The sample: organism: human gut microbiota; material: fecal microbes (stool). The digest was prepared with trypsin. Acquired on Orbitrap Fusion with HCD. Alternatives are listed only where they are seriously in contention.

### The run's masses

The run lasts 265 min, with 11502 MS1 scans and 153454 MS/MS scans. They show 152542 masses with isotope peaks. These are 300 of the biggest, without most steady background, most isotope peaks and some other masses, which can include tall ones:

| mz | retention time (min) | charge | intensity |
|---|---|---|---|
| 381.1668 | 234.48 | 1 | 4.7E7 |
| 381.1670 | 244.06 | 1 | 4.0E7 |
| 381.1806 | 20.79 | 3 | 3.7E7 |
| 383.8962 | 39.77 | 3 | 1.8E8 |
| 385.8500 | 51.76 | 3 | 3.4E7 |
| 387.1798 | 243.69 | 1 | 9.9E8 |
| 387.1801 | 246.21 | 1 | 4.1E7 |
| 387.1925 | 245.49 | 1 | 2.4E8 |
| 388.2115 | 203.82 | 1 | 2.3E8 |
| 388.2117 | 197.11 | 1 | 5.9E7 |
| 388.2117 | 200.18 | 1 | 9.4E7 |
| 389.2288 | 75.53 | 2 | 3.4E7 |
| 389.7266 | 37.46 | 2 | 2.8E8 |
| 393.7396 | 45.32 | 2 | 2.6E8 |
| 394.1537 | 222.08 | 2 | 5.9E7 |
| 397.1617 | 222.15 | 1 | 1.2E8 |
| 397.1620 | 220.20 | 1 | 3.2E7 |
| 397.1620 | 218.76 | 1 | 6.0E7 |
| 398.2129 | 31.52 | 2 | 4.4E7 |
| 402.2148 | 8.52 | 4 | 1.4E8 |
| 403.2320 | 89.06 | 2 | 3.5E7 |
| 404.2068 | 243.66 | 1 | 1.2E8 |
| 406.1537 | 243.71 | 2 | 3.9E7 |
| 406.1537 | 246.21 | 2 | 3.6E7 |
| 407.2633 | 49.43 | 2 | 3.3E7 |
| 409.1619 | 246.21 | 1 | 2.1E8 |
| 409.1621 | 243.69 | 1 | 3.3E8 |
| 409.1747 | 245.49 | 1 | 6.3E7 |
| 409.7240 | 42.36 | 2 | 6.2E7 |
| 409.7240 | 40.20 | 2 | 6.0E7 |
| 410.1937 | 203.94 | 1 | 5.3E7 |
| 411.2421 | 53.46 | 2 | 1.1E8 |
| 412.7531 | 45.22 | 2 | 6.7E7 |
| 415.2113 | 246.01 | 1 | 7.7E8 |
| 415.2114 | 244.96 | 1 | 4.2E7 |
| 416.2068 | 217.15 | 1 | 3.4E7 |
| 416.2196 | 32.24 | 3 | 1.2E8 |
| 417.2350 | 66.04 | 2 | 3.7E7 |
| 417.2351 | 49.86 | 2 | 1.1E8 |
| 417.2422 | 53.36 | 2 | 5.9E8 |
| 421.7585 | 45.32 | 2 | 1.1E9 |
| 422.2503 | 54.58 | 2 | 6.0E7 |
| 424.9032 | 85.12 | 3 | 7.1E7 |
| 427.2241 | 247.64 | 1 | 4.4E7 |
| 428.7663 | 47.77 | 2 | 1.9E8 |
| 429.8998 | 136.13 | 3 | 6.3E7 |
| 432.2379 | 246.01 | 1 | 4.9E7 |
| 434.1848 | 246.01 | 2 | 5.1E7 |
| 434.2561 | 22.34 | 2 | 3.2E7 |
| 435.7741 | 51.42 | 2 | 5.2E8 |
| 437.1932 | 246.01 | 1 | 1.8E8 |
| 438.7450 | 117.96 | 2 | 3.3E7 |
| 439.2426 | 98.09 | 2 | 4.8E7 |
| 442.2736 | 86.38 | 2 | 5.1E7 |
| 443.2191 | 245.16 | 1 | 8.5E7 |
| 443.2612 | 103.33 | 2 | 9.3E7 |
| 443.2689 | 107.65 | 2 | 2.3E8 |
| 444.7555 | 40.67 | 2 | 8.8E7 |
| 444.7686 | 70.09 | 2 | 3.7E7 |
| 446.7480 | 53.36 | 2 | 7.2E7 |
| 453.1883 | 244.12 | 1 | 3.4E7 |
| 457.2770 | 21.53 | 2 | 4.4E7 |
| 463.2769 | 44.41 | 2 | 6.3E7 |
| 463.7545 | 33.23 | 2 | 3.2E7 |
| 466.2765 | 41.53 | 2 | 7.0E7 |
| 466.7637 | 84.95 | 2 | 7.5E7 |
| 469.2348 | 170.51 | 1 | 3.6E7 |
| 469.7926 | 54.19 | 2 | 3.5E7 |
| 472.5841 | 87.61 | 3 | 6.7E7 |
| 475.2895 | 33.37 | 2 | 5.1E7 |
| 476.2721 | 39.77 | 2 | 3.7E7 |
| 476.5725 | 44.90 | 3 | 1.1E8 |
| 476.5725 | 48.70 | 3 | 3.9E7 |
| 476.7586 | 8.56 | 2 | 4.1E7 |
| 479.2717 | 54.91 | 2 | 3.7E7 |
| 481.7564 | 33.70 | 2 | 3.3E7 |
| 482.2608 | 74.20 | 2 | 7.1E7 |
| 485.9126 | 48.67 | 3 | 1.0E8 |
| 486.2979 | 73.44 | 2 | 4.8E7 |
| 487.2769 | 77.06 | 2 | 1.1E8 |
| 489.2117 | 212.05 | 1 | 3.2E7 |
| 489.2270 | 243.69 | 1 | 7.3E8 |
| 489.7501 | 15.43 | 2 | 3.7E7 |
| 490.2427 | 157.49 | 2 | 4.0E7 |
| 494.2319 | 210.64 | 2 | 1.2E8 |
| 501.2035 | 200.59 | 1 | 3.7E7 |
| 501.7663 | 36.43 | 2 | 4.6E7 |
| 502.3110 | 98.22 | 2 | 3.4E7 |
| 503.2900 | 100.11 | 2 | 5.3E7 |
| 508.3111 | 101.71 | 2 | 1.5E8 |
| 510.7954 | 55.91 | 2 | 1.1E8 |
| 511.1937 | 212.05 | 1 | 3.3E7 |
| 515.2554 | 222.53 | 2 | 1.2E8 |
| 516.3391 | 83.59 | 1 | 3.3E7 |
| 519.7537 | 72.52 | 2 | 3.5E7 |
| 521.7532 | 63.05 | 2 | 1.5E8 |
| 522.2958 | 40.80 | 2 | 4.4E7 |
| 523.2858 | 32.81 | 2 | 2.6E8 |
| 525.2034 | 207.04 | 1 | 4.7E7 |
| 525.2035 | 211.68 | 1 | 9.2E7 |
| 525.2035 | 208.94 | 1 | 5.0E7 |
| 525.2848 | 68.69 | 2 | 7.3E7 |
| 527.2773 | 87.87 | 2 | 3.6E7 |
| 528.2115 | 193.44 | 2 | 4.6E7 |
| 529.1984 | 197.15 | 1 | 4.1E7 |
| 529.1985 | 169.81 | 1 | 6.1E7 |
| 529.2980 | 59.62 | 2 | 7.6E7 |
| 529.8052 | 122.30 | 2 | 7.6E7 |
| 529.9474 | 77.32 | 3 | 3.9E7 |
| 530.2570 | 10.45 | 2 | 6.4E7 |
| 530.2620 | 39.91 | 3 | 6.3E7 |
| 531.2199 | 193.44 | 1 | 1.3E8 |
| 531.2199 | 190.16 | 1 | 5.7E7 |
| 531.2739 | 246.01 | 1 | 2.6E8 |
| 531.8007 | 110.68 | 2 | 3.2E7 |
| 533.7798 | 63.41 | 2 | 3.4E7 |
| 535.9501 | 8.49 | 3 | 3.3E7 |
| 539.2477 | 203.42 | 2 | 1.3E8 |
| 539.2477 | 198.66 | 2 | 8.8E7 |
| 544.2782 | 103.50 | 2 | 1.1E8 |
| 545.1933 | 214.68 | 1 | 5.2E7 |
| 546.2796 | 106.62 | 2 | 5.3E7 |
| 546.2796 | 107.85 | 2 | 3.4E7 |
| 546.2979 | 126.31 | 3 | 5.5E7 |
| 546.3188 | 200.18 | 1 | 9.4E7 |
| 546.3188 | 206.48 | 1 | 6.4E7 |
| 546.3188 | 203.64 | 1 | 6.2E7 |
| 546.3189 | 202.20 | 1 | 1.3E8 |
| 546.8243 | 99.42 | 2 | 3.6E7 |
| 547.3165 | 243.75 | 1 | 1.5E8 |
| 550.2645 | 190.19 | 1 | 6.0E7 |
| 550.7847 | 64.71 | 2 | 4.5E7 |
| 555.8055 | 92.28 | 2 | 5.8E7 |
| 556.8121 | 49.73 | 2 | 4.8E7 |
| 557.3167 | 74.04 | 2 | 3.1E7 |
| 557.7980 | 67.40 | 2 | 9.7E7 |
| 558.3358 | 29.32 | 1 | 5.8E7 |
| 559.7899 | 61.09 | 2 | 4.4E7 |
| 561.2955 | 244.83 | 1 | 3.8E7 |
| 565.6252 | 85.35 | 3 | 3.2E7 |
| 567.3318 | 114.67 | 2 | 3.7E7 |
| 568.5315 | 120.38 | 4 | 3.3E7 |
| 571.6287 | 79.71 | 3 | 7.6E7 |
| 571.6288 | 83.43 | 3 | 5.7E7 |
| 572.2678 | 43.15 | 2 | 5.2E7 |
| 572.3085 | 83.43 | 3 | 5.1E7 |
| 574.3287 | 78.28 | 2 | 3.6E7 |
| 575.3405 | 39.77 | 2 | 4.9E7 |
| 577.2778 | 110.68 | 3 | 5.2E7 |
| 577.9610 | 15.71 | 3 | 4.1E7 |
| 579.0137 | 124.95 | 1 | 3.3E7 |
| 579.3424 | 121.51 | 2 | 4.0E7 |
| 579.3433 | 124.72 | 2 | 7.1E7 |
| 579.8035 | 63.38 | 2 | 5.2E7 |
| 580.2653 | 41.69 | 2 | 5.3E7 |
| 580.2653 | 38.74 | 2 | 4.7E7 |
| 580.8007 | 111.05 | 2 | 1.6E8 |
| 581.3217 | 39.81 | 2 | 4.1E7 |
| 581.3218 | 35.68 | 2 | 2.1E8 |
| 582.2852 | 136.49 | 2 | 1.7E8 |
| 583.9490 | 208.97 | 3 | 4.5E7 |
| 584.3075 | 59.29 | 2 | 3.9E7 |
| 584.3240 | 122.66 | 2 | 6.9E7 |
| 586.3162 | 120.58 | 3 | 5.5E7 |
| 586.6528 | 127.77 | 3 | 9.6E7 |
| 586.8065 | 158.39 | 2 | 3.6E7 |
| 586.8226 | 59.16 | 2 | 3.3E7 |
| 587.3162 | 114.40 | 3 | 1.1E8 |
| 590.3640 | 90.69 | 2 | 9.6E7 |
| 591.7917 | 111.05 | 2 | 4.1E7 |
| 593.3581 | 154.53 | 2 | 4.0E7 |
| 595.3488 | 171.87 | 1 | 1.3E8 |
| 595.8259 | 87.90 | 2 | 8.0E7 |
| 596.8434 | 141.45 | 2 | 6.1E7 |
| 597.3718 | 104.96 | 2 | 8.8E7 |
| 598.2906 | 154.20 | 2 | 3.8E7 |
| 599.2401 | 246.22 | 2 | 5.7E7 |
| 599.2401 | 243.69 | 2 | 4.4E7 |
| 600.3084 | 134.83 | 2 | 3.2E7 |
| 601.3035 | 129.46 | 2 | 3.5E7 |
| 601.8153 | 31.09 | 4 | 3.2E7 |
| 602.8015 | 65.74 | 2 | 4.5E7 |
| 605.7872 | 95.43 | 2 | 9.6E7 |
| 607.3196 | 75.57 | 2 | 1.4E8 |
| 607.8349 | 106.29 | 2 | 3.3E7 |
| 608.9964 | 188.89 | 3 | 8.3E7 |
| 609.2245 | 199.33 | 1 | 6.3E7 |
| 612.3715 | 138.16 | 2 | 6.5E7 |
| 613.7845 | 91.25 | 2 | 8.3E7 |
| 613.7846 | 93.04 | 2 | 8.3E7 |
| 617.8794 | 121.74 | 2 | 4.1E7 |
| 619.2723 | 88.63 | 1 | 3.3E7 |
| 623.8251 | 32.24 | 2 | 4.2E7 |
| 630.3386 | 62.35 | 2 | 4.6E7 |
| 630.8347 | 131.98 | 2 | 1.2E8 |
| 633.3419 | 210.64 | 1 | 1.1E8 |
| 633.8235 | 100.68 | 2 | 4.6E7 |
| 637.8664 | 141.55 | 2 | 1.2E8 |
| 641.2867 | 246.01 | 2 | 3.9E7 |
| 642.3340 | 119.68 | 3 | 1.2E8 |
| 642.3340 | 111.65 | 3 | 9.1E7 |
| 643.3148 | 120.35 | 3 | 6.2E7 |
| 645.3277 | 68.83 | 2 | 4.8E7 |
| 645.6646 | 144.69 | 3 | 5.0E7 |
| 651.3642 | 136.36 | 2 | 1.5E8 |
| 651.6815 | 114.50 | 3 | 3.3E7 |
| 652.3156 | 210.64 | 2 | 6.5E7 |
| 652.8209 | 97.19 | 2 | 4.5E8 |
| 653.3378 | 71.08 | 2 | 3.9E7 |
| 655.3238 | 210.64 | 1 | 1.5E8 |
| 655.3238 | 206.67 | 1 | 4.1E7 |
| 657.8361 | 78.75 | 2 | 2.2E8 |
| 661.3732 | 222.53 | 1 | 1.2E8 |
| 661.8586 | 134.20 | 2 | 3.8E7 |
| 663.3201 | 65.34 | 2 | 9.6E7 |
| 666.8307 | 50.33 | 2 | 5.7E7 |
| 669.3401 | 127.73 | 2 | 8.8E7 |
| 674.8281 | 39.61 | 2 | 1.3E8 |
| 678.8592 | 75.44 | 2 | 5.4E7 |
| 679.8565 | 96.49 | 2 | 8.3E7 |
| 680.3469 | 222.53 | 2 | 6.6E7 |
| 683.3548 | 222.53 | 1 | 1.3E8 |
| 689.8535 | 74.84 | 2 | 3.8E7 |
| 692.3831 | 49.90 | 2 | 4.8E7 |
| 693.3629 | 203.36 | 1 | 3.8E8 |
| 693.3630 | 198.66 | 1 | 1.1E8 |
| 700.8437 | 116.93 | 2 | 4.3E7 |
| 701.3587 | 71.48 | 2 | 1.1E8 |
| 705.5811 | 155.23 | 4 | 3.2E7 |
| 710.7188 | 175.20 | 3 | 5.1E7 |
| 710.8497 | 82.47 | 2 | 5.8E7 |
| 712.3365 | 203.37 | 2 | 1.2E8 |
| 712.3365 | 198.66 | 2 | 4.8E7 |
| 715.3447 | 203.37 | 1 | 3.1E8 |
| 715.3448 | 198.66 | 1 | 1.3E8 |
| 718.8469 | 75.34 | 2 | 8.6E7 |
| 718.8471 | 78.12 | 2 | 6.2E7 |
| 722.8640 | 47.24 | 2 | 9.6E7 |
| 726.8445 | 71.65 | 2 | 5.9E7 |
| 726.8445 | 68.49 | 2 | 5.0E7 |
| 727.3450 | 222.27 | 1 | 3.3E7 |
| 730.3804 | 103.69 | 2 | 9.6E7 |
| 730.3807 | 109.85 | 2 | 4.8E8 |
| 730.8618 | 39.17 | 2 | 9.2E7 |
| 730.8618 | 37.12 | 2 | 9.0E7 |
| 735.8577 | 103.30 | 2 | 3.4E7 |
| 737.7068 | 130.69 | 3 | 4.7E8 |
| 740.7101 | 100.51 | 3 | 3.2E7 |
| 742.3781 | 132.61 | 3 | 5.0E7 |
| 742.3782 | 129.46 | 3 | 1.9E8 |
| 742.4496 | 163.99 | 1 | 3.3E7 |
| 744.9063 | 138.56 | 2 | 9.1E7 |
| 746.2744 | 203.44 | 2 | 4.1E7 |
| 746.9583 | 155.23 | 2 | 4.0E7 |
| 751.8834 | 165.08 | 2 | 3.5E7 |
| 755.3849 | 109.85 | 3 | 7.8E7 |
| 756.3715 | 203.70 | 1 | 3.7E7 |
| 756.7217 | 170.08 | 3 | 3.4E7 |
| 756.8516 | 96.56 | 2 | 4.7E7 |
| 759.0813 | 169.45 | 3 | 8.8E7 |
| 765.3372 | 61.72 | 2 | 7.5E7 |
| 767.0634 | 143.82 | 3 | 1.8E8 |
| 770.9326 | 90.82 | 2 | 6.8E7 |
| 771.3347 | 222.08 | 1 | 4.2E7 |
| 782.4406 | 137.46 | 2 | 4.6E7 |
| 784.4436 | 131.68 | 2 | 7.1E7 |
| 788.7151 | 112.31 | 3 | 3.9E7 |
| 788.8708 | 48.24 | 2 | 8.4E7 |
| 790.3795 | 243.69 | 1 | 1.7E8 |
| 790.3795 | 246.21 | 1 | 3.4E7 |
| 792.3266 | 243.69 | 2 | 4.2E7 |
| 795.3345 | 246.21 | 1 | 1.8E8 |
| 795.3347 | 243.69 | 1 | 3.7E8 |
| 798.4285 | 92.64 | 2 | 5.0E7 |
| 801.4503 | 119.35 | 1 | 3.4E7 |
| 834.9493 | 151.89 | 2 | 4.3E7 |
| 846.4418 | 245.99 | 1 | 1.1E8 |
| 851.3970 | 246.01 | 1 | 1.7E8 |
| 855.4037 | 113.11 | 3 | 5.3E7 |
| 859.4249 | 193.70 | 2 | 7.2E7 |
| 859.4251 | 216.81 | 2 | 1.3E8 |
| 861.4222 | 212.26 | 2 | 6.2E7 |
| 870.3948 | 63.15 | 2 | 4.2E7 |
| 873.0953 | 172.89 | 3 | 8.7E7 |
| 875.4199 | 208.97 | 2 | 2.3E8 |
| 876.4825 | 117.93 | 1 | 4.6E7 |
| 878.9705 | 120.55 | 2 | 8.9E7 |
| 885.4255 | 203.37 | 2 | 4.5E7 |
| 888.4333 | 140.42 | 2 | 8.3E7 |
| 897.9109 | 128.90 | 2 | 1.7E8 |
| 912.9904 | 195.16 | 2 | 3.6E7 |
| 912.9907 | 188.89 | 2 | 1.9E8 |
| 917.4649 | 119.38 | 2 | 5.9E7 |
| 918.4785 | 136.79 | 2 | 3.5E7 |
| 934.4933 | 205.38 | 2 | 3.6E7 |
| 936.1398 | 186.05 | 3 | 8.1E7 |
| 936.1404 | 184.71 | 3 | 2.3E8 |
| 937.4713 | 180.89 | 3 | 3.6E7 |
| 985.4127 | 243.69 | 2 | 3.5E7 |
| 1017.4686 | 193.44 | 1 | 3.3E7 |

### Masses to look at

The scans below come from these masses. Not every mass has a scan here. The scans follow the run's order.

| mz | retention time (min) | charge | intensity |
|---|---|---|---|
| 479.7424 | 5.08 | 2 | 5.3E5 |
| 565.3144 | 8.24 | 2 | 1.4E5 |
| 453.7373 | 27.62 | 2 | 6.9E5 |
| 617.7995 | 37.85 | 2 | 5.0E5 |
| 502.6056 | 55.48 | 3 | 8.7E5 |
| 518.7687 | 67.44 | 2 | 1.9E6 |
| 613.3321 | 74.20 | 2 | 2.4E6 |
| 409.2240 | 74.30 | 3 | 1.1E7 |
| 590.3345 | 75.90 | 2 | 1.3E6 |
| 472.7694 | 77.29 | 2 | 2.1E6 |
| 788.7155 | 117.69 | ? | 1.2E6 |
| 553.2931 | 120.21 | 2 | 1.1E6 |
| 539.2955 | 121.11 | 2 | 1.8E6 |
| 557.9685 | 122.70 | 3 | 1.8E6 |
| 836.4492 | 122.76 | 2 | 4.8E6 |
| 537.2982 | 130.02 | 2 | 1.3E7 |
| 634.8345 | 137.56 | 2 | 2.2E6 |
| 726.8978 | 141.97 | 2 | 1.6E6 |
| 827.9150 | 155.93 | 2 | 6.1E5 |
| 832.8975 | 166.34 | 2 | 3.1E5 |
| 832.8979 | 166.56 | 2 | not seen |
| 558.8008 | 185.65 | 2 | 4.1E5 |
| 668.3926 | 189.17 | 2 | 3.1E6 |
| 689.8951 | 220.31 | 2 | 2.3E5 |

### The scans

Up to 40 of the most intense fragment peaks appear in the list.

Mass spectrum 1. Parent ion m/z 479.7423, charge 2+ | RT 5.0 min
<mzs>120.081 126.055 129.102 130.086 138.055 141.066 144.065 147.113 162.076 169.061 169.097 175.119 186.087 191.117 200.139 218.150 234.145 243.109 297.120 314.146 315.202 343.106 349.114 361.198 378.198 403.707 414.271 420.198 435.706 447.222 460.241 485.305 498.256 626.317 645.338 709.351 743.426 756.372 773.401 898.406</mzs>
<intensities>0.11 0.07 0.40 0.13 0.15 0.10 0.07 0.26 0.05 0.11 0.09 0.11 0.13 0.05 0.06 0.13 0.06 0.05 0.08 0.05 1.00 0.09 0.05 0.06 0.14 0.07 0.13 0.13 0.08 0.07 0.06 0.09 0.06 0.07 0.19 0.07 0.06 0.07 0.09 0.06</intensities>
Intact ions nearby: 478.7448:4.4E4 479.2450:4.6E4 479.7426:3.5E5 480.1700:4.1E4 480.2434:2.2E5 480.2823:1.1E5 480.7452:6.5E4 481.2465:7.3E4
Candidate peptides:
1) ANQC(cam)AVPAK - confident
Matched peaks: 315.202: y3, 129.102: y1-H2O, 147.113: y1, 645.338: y6, 130.086: y1-NH3, 414.271: y4, 218.150: y2, 186.087: b2, 169.061: b2-NH3, 485.305: y5, 773.401: y7, 169.097: int. PA, 297.120: b3-NH3, 435.706: y8-NH3 2+, 756.372: y7-NH3, 200.139: y2-H2O, 243.109: int. NQ, 314.146: b3

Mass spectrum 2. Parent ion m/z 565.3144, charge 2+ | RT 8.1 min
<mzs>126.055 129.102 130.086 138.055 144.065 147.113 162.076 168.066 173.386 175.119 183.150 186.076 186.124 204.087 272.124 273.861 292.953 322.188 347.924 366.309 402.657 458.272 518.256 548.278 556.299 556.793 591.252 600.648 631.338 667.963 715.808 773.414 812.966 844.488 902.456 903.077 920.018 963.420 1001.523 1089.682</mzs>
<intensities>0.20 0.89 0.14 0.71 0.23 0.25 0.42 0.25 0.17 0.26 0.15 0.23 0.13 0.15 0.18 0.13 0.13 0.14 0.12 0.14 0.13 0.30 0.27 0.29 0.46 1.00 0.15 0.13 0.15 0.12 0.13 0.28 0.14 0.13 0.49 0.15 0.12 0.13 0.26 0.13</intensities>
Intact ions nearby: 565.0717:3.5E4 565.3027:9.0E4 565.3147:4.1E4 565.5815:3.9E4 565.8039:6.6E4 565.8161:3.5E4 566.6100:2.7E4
Candidate peptides:
1) KVEAAIAANDK - fairly confident
Matched peaks: 129.102: y1-H2O, 902.456: y9, 773.414: y8, 518.256: y5, 1001.523: y10, 147.113: y1, 272.124: int. EAA, 631.338: y6, 130.086: y1-NH3

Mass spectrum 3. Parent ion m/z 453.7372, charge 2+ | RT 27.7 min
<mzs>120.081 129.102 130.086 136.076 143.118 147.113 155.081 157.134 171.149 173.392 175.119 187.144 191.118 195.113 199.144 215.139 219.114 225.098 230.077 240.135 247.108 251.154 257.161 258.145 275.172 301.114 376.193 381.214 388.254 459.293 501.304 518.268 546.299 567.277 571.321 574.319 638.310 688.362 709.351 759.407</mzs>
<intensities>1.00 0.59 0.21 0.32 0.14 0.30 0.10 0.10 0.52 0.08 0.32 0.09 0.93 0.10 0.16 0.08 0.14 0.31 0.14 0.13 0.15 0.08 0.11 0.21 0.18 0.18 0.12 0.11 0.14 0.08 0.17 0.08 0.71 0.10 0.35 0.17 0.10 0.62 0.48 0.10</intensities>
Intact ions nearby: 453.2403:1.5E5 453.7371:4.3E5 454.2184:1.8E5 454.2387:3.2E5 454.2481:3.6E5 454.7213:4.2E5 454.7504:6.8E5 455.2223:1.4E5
Candidate peptides:
1) AFNDAIQK - confident
Matched peaks: 120.081: imm. F, 191.118: a2, 688.362: y6, 129.102: y1-H2O, 147.113: y1, 258.145: y2-NH3, 130.086: y1-NH3, 301.114: int. NDA, 275.172: y2, 574.319: y5, 388.254: y3, 219.114: b2, 257.161: y2-H2O, 459.293: y4

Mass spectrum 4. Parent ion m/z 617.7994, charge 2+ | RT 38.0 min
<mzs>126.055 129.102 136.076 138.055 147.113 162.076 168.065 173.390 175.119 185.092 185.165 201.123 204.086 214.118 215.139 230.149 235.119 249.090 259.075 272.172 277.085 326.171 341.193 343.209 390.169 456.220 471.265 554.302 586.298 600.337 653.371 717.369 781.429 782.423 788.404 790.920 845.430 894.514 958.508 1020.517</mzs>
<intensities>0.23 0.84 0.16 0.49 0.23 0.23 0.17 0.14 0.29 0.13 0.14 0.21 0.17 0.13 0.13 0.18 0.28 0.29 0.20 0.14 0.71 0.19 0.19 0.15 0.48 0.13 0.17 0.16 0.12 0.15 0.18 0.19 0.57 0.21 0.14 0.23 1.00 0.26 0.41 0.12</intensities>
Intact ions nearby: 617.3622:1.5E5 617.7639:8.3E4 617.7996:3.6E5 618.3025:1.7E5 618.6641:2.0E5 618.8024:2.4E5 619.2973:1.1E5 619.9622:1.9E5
Candidate peptides:
1) M(ox)EIGAVM(ox)GAAPR - confident
Matched peaks: 845.430: y9, 277.085: b2, 781.429: y9-CH4SO, 390.169: b3, 958.508: y10, 249.090: a2, 175.119: y1, 894.514: y10-CH4SO, 259.075: b2-H2O, 717.369: y7, 326.171: b3-CH4SO, 653.371: y7-CH4SO, 471.265: y5, 554.302: y6-CH4SO, 343.209: y3, 272.172: y2, 788.404: y8

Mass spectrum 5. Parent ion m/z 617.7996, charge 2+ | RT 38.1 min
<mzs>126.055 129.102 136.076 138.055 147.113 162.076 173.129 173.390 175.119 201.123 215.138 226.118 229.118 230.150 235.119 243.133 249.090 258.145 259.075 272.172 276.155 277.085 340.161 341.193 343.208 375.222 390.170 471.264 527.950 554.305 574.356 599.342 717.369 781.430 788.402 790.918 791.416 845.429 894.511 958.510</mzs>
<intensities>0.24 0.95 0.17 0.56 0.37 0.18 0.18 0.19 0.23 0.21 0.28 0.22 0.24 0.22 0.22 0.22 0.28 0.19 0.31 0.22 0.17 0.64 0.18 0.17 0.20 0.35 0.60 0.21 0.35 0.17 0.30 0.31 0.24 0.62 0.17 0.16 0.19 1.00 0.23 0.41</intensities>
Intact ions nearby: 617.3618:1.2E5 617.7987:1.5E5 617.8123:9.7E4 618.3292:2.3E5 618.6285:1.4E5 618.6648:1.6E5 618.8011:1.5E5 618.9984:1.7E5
The same precursor as scan 4 and at about the same time. Recurring here: scan 4's y1, y2, y3, y5, y7, y8, y9 and y10.
Candidate peptides:
1) M(ox)EIGAVM(ox)GAAPR - confident
Matched peaks: 845.429: y9, 277.085: b2, 781.430: y9-CH4SO, 390.170: b3, 958.510: y10, 259.075: b2-H2O, 249.090: a2, 717.369: y7, 894.511: y10-CH4SO, 175.119: y1, 272.172: y2, 471.264: y5, 343.208: y3, 788.402: y8, 554.305: y6-CH4SO

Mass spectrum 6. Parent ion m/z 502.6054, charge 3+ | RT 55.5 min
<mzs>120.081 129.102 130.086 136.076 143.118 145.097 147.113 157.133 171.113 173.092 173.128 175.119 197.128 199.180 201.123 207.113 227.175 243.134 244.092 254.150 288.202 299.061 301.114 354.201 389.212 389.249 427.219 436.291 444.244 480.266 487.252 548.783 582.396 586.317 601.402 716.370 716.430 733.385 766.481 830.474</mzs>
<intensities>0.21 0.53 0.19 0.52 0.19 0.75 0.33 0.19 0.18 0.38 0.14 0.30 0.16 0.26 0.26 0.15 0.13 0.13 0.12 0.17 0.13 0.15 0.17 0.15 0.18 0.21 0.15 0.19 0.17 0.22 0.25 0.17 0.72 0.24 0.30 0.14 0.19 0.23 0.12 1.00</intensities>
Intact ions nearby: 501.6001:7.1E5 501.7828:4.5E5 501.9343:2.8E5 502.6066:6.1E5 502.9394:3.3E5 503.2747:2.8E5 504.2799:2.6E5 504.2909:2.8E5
Candidate peptides:
1) LGDQYVTM(ox)PPLKK - fairly confident
Matched peaks: 830.474: y7, 582.396: y5, 129.102: y1-H2O, 136.076: imm. Y, 147.113: y1, 130.086: y1-NH3, 436.291: int. PPLK, 143.118: a2, 171.113: b2, 301.114: int. GDQ, 766.481: y7-CH4SO

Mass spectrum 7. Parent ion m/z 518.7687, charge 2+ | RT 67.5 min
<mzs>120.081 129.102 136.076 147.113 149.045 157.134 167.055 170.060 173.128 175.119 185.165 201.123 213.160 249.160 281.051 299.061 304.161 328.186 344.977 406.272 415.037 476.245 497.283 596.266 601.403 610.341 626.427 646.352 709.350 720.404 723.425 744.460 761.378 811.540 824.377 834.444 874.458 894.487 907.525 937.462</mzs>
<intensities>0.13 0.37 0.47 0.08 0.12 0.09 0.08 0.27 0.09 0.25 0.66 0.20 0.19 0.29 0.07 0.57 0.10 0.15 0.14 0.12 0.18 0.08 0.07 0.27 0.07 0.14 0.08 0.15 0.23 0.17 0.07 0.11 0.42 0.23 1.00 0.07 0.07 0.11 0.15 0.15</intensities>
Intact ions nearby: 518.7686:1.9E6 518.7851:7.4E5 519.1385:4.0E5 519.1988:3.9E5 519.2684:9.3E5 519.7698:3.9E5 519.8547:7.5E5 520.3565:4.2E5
Candidate peptides:
1) VLDIYEER - confident
Matched peaks: 824.377: y6, 185.165: a2, 136.076: imm. Y, 596.266: y4, 175.119: y1, 709.350: y5, 213.160: b2, 937.462: y7, 328.186: b3, 304.161: y2
Another precursor seems to contribute: YLDGLTAER (2+), giving 476.245: y4, 646.352: y6, 761.378: y7, 874.458: y8

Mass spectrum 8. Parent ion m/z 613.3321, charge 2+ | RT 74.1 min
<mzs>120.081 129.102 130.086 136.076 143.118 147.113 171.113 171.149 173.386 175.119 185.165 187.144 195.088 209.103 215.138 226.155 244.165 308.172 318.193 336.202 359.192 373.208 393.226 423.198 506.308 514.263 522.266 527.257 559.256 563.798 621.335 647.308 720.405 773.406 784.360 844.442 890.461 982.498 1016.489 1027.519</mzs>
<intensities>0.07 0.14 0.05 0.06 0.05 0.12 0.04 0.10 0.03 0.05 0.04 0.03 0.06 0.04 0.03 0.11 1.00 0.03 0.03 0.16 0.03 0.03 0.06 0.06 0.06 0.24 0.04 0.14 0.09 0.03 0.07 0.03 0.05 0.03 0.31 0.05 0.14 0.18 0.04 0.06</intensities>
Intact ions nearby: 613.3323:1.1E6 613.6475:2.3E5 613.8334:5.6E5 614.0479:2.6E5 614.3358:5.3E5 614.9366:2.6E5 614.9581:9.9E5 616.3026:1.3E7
Candidate peptides:
1) VVHGIDVFDPK - confident
Matched peaks: 244.165: y2, 514.263: y9 2+, 982.498: b9, 336.202: b3, 129.102: y1-H2O, 890.461: y8, 147.113: y1, 226.155: y2-H2O, 171.149: a2, 621.335: b6, 120.081: imm. F, 393.226: b4, 506.308: b5, 195.088: int. HG, 423.198: int. HGID, 1027.519: y9, 143.118: int. GI-CO, 130.086: y1-NH3, 720.405: b7, 171.113: int. GI, 563.798: y10 2+, 318.193: b3-H2O, 359.192: y3, 308.172: int. HGI

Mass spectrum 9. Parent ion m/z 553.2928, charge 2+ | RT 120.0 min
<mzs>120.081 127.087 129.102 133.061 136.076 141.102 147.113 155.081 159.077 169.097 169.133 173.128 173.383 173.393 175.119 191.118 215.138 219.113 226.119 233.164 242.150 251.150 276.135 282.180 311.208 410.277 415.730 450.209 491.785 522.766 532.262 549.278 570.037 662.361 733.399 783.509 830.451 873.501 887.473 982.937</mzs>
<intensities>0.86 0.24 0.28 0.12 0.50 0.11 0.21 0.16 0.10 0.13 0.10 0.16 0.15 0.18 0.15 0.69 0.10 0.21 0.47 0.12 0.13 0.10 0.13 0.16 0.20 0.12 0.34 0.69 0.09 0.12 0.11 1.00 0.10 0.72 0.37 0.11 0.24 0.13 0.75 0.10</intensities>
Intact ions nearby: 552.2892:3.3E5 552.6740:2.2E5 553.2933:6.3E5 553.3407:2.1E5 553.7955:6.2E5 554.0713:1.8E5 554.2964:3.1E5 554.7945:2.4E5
Candidate peptides:
1) AFGPALVGW(diox)R - fairly confident
Matched peaks: 549.278: y4, 120.081: imm. F, 887.473: y8, 662.361: y5, 450.209: y3, 191.118: a2, 226.119: int. GPA, 733.399: y6, 415.730: y7 2+, 830.451: y7, 127.087: int. GP-CO, 219.113: b2, 155.081: int. GP, 282.180: int. PAL, 175.119: y1, 169.097: int. PA, 276.135: b3, 141.102: int. PA-CO

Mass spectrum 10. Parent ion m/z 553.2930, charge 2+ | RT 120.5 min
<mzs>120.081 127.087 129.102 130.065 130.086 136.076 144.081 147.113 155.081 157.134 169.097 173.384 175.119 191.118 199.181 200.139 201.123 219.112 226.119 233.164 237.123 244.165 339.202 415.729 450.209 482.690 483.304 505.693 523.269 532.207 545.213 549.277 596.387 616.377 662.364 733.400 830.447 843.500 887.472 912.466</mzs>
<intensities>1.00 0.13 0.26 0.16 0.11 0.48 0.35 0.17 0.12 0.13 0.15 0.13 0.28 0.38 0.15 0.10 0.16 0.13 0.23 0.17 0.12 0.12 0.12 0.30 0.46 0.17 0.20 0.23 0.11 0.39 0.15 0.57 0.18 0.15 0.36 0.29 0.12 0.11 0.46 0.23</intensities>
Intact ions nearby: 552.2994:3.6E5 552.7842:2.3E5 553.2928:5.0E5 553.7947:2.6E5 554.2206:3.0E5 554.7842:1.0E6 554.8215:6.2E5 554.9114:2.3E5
Same precursor as scan 9. Shared peaks include scan 9's y1, y3, y4, y5, y6, y7, y7 2+ and y8.
Candidate peptides:
1) AFGPALVGW(diox)R - fairly confident
Matched peaks: 120.081: imm. F, 549.277: y4, 450.209: y3, 887.472: y8, 191.118: a2, 662.364: y5, 415.729: y7 2+, 733.400: y6, 175.119: y1, 226.119: int. GPA, 169.097: int. PA, 219.112: b2, 127.087: int. GP-CO, 830.447: y7, 339.202: int. GPAL, 155.081: int. GP

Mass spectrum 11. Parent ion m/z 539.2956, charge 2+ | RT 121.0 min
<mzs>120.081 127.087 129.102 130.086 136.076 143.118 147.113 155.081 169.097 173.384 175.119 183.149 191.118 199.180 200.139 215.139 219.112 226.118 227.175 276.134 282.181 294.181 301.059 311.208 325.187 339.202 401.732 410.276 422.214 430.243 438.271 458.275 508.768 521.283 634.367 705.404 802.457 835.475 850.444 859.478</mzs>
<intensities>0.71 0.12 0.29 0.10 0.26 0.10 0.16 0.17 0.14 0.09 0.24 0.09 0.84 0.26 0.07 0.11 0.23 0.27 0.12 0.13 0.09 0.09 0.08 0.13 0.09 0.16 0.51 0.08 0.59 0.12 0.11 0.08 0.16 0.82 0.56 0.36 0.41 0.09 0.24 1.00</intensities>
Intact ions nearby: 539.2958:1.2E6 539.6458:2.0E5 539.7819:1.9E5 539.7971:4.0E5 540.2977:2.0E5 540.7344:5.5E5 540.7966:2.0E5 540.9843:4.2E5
Compared with scan 9, this peptide measures about 27.99 Da lighter. Shared peaks include scan 9's b2, b3 and y1. Moved by the same mass: scan 9's y3 to 422.214, y4 to 521.283, y5 to 634.367, y6 to 705.404, y7 to 802.457.
Candidate peptides:
1) AFGPALVGW(kyn)R - fairly confident
Matched peaks: 859.478: y8, 191.118: a2, 521.283: y4, 120.081: imm. F, 422.214: y3, 634.367: y5, 401.732: y7 2+, 802.457: y7, 705.404: y6, 226.118: int. GPA, 175.119: y1, 219.112: b2, 155.081: int. GP, 339.202: int. GPAL, 169.097: int. PA, 276.134: b3, 127.087: int. GP-CO, 430.243: y8 2+, 438.271: int. PALVG, 282.181: int. PAL

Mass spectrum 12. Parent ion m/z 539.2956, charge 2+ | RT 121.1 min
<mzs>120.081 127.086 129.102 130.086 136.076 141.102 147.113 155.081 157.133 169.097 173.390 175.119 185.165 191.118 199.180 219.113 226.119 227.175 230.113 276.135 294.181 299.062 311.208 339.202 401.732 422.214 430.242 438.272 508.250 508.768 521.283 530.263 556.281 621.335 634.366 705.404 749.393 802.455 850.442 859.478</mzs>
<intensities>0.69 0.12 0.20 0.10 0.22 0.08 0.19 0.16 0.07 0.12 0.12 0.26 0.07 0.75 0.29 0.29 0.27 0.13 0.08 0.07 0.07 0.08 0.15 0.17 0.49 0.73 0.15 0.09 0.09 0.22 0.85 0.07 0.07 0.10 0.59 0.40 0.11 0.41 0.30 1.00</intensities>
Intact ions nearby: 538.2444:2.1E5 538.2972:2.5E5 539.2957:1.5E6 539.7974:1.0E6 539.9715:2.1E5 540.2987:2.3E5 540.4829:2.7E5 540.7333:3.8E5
Same precursor as scan 11 and at about the same time. The peaks in common include scan 11's y3, y4, y5, y6, y7, y7 2+, y8 and y8 2+.
Candidate peptides:
1) AFGPALVGW(kyn)R - fairly confident
Matched peaks: 859.478: y8, 521.283: y4, 191.118: a2, 422.214: y3, 120.081: imm. F, 634.366: y5, 401.732: y7 2+, 802.455: y7, 705.404: y6, 219.113: b2, 226.119: int. GPA, 175.119: y1, 339.202: int. GPAL, 155.081: int. GP, 430.242: y8 2+, 127.086: int. GP-CO, 169.097: int. PA, 438.272: int. PALVG, 141.102: int. PA-CO, 276.135: b3

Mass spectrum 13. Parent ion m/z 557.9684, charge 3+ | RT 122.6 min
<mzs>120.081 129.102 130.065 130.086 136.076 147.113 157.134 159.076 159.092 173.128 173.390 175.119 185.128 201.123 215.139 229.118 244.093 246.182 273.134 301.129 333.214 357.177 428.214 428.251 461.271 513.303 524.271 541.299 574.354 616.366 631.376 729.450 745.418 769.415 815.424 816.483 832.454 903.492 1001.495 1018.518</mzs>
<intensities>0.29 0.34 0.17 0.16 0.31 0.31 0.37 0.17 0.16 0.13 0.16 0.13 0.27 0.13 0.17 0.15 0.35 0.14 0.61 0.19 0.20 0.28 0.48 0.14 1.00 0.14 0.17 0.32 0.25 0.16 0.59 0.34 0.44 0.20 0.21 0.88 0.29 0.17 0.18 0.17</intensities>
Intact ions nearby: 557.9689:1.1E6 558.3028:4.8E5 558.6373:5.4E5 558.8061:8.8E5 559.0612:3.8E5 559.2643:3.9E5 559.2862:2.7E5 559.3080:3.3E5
Candidate peptides:
1) LANEILDASNGLGASVK - confident
Matched peaks: 461.271: y5, 631.376: y7, 428.214: b4, 745.418: y8, 157.134: a2, 244.093: int. NE, 129.102: y1-H2O, 541.299: b5, 147.113: y1, 832.454: y9, 357.177: int. NEI, 185.128: b2, 574.354: y6, 815.424: y9-NH3, 769.415: b7, 333.214: y3, 1001.495: y11-NH3, 524.271: b5-NH3, 903.492: y10, 159.076: int. AS, 1018.518: y11, 130.086: y1-NH3, 229.118: int. LD, 513.303: a5, 246.182: y2, 201.123: int. LD-CO

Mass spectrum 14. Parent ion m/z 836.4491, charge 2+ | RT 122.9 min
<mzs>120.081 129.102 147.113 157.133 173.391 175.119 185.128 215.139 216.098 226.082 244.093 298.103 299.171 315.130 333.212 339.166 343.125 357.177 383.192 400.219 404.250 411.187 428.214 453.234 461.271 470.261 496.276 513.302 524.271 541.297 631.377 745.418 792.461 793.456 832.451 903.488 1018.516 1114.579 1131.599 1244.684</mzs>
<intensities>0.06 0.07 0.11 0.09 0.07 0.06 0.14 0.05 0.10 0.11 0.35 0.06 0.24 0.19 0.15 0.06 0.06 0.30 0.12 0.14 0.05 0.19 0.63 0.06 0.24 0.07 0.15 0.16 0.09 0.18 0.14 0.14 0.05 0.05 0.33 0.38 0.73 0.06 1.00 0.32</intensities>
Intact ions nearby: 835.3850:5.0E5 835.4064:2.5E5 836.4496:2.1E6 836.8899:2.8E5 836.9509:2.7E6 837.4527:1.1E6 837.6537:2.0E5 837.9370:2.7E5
Same neutral mass as scan 13, at another charge and at about the same time. The peaks in common include scan 13's y1, y3, y5, y7, y8, y9, y10 and y11.
Candidate peptides:
1) LANEILDASNGLGASVK - confident
Matched peaks: 1131.599: y12, 1018.516: y11, 428.214: b4, 903.488: y10, 244.093: int. NE, 832.451: y9, 1244.684: y13, 357.177: int. NEI, 461.271: y5, 299.171: b3, 411.187: b4-NH3, 315.130: int. ANE, 541.297: b5, 513.302: a5, 333.212: y3, 745.418: y8, 400.219: a4, 631.377: y7, 185.128: b2, 226.082: int. NE-H2O, 147.113: y1, 216.098: int. GAS, 524.271: b5-NH3, 157.133: a2, 129.102: y1-H2O, 470.261: int. NEIL, 339.166: int. NEI-H2O, 1114.579: y12-NH3, 404.250: y4

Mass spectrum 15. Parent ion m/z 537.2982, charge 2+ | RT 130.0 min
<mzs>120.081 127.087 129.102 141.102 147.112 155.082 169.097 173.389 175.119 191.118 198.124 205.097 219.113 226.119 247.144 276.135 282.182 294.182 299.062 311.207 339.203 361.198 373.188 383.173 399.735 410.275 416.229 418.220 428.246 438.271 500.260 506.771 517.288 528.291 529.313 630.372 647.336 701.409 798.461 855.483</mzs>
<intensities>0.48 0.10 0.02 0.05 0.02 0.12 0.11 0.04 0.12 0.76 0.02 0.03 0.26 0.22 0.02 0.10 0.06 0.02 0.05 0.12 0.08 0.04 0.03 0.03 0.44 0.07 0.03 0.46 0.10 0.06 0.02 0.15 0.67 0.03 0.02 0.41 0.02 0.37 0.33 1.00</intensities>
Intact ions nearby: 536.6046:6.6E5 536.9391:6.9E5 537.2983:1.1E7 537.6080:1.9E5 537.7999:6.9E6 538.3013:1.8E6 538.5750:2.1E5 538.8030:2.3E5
Against scan 11, the neutral mass is about 3.99 Da lighter. Recurring here: scan 11's b2, b3 and y1. Shifted by that mass: scan 11's y3 to 418.220, y4 to 517.288, y5 to 630.372, y6 to 701.409, y7 to 798.461.
Candidate peptides:
1) AFGPALVGWR - confident
Matched peaks: 855.483: y8, 191.118: a2, 517.288: y4, 120.081: imm. F, 418.220: y3, 399.735: y7 2+, 630.372: y5, 701.409: y6, 798.461: y7, 219.113: b2, 226.119: int. GPA, 155.082: int. GP, 175.119: y1, 169.097: int. PA, 276.135: b3, 428.246: y8 2+, 127.087: int. GP-CO, 339.203: int. GPAL, 438.271: int. PALVG, 282.182: int. PAL, 141.102: int. PA-CO, 361.198: y2, 528.291: prec-H2O 2+, 373.188: b4, 205.097: int. FG, 500.260: y4-NH3

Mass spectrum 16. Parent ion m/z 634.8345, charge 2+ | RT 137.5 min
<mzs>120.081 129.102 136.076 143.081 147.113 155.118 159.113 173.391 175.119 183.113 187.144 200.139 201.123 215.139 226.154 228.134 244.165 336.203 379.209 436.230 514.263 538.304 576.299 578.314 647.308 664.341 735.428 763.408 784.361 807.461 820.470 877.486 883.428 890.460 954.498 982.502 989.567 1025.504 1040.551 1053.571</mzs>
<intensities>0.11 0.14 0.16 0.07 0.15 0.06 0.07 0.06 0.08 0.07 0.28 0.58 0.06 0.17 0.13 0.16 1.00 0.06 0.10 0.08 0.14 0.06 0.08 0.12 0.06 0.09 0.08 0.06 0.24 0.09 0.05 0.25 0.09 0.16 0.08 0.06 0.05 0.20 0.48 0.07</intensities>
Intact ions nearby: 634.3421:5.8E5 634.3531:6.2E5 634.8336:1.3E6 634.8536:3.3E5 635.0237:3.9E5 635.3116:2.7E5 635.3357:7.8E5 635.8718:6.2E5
Compared with scan 8, the neutral mass is about 43.00 Da heavier. Shared peaks include scan 8's y1, y2, y8 and y9 2+. Shifted by that mass: that scan's b3 to 379.209, b4 to 436.230, b6 to 664.341, b7 to 763.408, b9 to 1025.504.
Candidate peptides:
1) (carb)-VVHGIDVFDPK - leaning
Matched peaks: 244.165: y2, 1025.504: b9, 890.460: y8, 147.113: y1, 514.263: y9 2+, 129.102: y1-H2O, 226.154: y2-H2O, 120.081: imm. F, 379.209: b3, 664.341: b6, 436.230: b4, 143.081: b1, 763.408: b7

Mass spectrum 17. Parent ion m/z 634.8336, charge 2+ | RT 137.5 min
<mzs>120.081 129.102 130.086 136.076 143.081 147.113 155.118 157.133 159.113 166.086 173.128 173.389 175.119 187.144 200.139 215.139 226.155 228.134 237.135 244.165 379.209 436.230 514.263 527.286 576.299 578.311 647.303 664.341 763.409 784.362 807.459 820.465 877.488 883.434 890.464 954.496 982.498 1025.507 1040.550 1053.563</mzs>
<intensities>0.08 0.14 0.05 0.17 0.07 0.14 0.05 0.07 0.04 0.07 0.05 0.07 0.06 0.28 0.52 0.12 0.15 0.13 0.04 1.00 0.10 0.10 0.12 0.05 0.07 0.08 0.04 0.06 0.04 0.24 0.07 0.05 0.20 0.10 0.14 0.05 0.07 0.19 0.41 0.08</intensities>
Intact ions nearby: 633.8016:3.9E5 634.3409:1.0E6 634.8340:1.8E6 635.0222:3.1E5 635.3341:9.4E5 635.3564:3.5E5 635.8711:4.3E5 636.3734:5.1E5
Compared with scan 8, this peptide measures about 43.00 Da heavier. The peaks in common include scan 8's y1, y2, y8 and y9 2+. Moved by the same mass: that scan's b3 to 379.209, b4 to 436.230, b6 to 664.341, b7 to 763.409, b9 to 1025.507.
Candidate peptides:
1) (carb)-VVHGIDVFDPK - leaning
Matched peaks: 244.165: y2, 1025.507: b9, 226.155: y2-H2O, 147.113: y1, 890.464: y8, 129.102: y1-H2O, 514.263: y9 2+, 436.230: b4, 379.209: b3, 120.081: imm. F, 143.081: b1, 664.341: b6, 130.086: y1-NH3, 763.409: b7

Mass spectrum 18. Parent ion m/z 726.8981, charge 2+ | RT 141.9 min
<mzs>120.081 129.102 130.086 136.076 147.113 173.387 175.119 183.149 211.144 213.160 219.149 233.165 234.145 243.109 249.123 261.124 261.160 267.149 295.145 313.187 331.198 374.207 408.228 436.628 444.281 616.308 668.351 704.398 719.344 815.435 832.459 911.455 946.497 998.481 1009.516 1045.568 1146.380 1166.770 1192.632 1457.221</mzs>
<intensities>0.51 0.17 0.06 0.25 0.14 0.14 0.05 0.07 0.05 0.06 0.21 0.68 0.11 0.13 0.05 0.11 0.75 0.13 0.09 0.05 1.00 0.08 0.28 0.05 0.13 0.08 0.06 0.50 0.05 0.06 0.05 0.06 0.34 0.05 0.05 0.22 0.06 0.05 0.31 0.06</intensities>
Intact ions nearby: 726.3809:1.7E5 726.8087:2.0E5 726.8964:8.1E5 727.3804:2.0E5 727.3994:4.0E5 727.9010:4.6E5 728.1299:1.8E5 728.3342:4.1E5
Candidate peptides:
1) IFFVNQPYLPSK - confident
Matched peaks: 331.198: y3, 261.160: b2, 233.165: a2, 120.081: imm. F, 704.398: y6, 946.497: y8, 1192.632: y10, 408.228: b3, 136.076: imm. Y, 1045.568: y9, 129.102: y1-H2O, 147.113: y1, 267.149: int. FF-CO, 243.109: int. NQ, 444.281: y4, 234.145: y2, 261.124: int. PY, 295.145: int. FF, 374.207: int. PYL, 183.149: int. LP-CO, 815.435: y7-NH3, 130.086: y1-NH3, 1009.516: b8, 832.459: y7, 211.144: int. LP, 313.187: y3-H2O

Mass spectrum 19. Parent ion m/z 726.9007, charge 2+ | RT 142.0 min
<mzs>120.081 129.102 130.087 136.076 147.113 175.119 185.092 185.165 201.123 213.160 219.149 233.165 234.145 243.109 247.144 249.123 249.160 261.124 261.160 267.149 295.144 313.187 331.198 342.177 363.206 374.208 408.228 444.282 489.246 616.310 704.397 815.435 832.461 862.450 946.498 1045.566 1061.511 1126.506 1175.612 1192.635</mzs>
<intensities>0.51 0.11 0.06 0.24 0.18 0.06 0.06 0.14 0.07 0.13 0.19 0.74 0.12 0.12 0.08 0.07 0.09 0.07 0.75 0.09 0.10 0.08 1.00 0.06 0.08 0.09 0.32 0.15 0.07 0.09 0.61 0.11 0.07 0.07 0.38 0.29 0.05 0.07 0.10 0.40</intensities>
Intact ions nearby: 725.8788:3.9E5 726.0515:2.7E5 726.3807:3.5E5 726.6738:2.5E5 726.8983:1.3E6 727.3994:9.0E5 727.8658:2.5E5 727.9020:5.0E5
The same precursor as scan 18 and at about the same time. Recurring here: that scan's y2, y3, y4, y6, y7, y8, y9 and y10.
Candidate peptides:
1) IFFVNQPYLPSK - confident
Matched peaks: 331.198: y3, 261.160: b2, 233.165: a2, 704.397: y6, 120.081: imm. F, 1192.635: y10, 946.498: y8, 408.228: b3, 1045.566: y9, 136.076: imm. Y, 219.149: int. FV-CO, 147.113: y1, 444.282: y4, 234.145: y2, 243.109: int. NQ, 129.102: y1-H2O, 815.435: y7-NH3, 295.144: int. FF, 1175.612: y10-NH3, 267.149: int. FF-CO, 374.208: int. PYL, 247.144: int. FV, 313.187: y3-H2O, 832.461: y7, 489.246: int. FVNQ, 261.124: int. PY, 130.087: y1-NH3, 185.092: int. PS, 342.177: int. VNQ

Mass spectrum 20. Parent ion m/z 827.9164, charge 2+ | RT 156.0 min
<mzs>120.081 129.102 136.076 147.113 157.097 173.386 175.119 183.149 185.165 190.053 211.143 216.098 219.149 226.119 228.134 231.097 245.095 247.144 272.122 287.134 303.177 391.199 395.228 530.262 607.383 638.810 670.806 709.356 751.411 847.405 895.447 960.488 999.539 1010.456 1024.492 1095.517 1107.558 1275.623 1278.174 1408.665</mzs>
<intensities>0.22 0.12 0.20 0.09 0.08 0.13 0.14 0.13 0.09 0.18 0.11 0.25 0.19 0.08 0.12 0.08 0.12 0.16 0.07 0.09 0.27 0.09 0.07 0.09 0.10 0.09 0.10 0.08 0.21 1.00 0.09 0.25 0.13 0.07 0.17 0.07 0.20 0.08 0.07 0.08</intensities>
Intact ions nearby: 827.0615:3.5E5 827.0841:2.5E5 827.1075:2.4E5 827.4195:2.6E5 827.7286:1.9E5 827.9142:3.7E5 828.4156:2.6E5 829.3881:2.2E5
Candidate peptides:
1) VFATEFLPGQFDQR - fairly confident
Matched peaks: 847.405: y7, 303.177: y2, 960.488: y8, 120.081: imm. F, 1107.558: y9, 219.149: a2, 247.144: b2, 175.119: y1, 183.149: int. LP-CO, 211.143: int. LP, 530.262: b5-H2O, 231.097: int. TE

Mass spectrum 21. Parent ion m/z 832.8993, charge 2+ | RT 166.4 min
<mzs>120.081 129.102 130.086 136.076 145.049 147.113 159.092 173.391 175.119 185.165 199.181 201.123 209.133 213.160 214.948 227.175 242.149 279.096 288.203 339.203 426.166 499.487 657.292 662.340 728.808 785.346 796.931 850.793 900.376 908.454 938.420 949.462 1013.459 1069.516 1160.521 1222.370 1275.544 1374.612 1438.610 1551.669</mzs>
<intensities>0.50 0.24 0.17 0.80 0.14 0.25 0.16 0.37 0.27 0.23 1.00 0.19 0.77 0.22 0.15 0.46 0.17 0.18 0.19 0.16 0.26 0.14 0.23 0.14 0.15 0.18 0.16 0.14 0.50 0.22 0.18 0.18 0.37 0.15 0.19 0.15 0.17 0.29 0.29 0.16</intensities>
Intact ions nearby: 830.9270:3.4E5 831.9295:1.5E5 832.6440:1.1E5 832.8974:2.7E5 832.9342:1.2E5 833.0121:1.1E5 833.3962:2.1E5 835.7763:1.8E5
Candidate peptides:
1) ILYDFLDQSEM(ox)FK - confident
Matched peaks: 199.181: a2, 136.076: imm. Y, 120.081: imm. F, 900.376: y7, 227.175: b2, 1013.459: y8, 1438.610: y11, 1374.612: y11-CH4SO, 426.166: int. YDF, 147.113: y1, 129.102: y1-H2O, 657.292: y5, 1160.521: y9, 279.096: int. YD, 785.346: y6, 949.462: y8-CH4SO, 1275.544: y10, 130.086: y1-NH3

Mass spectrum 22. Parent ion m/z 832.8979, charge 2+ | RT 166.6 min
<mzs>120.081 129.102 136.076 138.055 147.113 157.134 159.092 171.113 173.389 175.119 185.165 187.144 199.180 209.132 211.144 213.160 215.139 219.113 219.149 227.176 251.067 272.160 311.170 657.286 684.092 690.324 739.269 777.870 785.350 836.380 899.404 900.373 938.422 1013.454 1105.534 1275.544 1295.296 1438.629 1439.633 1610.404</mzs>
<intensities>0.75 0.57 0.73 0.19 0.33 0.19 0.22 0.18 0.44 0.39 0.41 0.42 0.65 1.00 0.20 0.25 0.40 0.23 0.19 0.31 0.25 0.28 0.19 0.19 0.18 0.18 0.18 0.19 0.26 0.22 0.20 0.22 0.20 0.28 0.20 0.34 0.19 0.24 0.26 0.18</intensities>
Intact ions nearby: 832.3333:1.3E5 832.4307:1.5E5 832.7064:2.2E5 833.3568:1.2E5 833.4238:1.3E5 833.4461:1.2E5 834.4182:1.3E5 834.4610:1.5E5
Same precursor as scan 21 and at about the same time. Shared peaks include scan 21's b2, y1, y5, y6, y7, y8, y10 and y11.
Candidate peptides:
1) ILYDFLDQSEM(ox)FK - confident
Matched peaks: 120.081: imm. F, 136.076: imm. Y, 199.180: a2, 129.102: y1-H2O, 1275.544: y10, 147.113: y1, 227.176: b2, 1013.454: y8, 785.350: y6, 1439.633: y11 13C, 1438.629: y11, 900.373: y7, 836.380: y7-CH4SO, 657.286: y5

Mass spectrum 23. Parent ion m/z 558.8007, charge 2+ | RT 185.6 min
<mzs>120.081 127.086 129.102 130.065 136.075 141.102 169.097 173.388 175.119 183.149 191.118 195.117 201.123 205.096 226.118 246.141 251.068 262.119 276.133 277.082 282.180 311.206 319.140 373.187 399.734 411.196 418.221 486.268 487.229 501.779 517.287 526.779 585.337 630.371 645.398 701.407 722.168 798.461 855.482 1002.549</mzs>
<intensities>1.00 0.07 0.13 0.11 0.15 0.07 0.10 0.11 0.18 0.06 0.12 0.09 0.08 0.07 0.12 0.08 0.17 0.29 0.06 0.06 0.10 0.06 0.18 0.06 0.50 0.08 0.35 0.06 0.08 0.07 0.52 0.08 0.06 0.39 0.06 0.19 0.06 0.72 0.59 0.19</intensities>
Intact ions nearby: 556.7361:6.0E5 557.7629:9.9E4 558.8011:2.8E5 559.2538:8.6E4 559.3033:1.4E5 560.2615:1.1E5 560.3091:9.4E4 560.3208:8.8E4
Compared with scan 15, this peptide measures about 43.01 Da heavier. The peaks in common include that scan's y1, y3, y4, y5, y6, y7, y7 2+ and y8. Moved by the same mass: that scan's b2 to 262.119, b3 to 319.140.
Candidate peptides:
1) (carb)-AFGPALVGWR - fairly confident
Matched peaks: 120.081: imm. F, 798.461: y7, 855.482: y8, 517.287: y4, 399.734: y7 2+, 630.371: y5, 418.221: y3, 262.119: b2, 701.407: y6, 1002.549: y9, 175.119: y1, 319.140: b3, 226.118: int. GPA, 282.180: int. PAL, 169.097: int. PA, 487.229: b5, 501.779: y9 2+, 205.096: int. FG, 141.102: int. PA-CO, 373.187: int. FGPA

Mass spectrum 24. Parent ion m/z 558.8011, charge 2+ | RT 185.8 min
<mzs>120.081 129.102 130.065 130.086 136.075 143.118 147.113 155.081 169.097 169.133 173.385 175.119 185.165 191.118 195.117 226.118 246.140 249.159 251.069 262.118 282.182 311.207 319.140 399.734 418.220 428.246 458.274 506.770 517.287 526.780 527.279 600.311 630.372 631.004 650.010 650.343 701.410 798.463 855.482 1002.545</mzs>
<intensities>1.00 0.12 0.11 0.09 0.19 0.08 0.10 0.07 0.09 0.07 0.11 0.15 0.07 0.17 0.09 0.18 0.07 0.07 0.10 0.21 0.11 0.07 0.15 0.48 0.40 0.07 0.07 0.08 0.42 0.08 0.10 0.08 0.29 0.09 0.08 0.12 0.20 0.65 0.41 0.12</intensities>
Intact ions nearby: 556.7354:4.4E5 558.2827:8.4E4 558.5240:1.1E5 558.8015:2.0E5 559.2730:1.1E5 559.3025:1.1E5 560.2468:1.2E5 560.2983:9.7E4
The same precursor as scan 23 and at about the same time. Shared peaks include that scan's y3, y4, y5, y6, y7, y7 2+, y8 and y9.
Candidate peptides:
1) (carb)-AFGPALVGWR - fairly confident
Matched peaks: 120.081: imm. F, 798.463: y7, 399.734: y7 2+, 517.287: y4, 855.482: y8, 418.220: y3, 630.372: y5, 262.118: b2, 701.410: y6, 226.118: int. GPA, 319.140: b3, 175.119: y1, 1002.545: y9, 282.182: int. PAL, 169.097: int. PA, 600.311: b6, 155.081: int. GP, 428.246: y8 2+

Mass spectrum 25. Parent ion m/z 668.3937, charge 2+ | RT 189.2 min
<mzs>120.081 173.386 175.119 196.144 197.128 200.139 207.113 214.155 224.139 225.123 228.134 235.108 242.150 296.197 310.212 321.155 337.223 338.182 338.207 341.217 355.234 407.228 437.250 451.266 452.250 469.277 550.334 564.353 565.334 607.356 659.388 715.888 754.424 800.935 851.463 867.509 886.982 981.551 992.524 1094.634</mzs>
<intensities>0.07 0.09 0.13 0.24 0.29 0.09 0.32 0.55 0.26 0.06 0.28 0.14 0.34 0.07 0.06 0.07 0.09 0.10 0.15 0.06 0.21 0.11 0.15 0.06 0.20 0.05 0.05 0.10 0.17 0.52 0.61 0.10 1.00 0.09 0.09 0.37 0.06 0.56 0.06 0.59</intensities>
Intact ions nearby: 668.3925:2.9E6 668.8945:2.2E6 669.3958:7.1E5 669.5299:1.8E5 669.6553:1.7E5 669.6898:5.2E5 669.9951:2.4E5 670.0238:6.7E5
Candidate peptides:
1) QLLNIFGIVYR - confident
Matched peaks: 754.424: y6, 659.388: prec-H2O 2+, 1094.634: y9, 981.551: y8, 214.155: a2, 607.356: y5, 867.509: y7, 242.150: b2, 228.134: int. LN, 224.139: b2-H2O, 355.234: b3, 452.250: b4-NH3, 565.334: b5-NH3, 437.250: y3, 338.207: b3-NH3, 175.119: y1, 338.182: y2, 564.353: b5-H2O, 200.139: int. LN-CO, 337.223: b3-H2O, 120.081: imm. F, 321.155: y2-NH3, 451.266: b4-H2O, 225.123: b2-NH3, 341.217: int. LLN, 550.334: y4, 469.277: b4

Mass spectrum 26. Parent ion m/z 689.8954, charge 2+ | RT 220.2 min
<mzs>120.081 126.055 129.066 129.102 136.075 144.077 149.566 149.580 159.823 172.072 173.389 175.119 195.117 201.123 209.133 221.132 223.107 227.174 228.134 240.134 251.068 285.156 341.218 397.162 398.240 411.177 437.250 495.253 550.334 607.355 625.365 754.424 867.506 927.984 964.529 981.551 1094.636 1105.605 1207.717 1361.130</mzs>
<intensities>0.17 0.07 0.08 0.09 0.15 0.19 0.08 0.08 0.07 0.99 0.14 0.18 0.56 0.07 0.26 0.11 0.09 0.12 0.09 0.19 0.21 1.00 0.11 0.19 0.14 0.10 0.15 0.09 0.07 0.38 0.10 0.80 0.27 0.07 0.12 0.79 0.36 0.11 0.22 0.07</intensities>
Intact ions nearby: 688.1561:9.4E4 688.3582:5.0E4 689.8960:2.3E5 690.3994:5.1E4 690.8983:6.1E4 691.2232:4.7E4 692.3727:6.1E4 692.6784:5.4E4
Against scan 25, the neutral mass is about 43.00 Da heavier. Shared peaks include that scan's y1, y3, y4, y5, y6, y7, y8 and y9. Moved by the same mass: that scan's b2 to 285.156, b3 to 398.240.
Candidate peptides:
1) (carb)-QLLNIFGIVYR - fairly confident
Matched peaks: 285.156: b2, 172.072: b1, 754.424: y6, 981.551: y8, 607.355: y5, 1094.636: y9, 867.506: y7, 1207.717: y10, 144.077: a1, 175.119: y1, 120.081: imm. F, 136.075: imm. Y, 437.250: y3, 398.240: b3, 227.174: int. LL, 964.529: y8-NH3, 341.218: int. LLN, 625.365: b5, 228.134: int. LN, 495.253: b4-NH3, 550.334: y4

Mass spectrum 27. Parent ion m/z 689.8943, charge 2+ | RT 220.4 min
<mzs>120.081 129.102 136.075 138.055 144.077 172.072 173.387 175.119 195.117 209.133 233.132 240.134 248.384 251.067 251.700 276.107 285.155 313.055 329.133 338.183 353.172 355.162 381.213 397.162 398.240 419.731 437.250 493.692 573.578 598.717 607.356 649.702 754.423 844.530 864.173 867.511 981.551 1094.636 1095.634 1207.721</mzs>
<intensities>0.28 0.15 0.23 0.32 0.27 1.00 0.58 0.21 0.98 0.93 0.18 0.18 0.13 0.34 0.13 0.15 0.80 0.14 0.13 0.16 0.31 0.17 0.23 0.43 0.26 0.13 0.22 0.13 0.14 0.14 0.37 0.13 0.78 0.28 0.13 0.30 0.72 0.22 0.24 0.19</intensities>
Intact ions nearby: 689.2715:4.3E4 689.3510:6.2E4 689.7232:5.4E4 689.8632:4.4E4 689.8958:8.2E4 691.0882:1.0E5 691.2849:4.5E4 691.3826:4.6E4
Same precursor as scan 26 and at about the same time. The peaks in common include scan 26's y1, y3, y5, y6, y7, y8, y9 and y10.
Candidate peptides:
1) (carb)-QLLNIFGIVYR - fairly confident
Matched peaks: 172.072: b1, 285.155: b2, 754.423: y6, 981.551: y8, 607.356: y5, 867.511: y7, 120.081: imm. F, 144.077: a1, 398.240: b3, 1095.634: y9 13C, 381.213: b3-NH3, 136.075: imm. Y, 1094.636: y9, 437.250: y3, 175.119: y1, 1207.721: y10, 338.183: y2

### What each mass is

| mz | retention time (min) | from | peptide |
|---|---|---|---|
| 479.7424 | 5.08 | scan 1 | ANQC(cam)AVPAK |
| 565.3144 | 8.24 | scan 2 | KVEAAIAANDK |
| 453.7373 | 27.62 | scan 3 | AFNDAIQK |
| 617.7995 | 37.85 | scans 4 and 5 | M(ox)EIGAVM(ox)GAAPR |
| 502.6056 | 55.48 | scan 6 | LGDQYVTM(ox)PPLKK |
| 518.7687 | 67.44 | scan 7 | VLDIYEER |
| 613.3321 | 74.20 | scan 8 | VVHGIDVFDPK |
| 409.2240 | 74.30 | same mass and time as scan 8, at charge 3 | VVHGIDVFDPK |
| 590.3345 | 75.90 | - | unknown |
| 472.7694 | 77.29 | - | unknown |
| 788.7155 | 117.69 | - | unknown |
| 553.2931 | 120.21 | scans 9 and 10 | AFGPALVGW(diox)R |
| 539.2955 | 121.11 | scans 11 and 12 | AFGPALVGW(kyn)R |
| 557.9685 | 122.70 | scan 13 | LANEILDASNGLGASVK |
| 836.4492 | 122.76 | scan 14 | LANEILDASNGLGASVK |
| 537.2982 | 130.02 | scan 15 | AFGPALVGWR |
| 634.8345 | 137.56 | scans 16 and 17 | (carb)-VVHGIDVFDPK (uncertain) |
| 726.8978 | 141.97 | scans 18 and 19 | IFFVNQPYLPSK |
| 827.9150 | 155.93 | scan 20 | VFATEFLPGQFDQR |
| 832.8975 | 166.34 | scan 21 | ILYDFLDQSEM(ox)FK |
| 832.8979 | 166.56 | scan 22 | ILYDFLDQSEM(ox)FK |
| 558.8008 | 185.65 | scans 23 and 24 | (carb)-AFGPALVGWR |
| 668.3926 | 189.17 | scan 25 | QLLNIFGIVYR |
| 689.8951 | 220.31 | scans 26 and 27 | (carb)-QLLNIFGIVYR |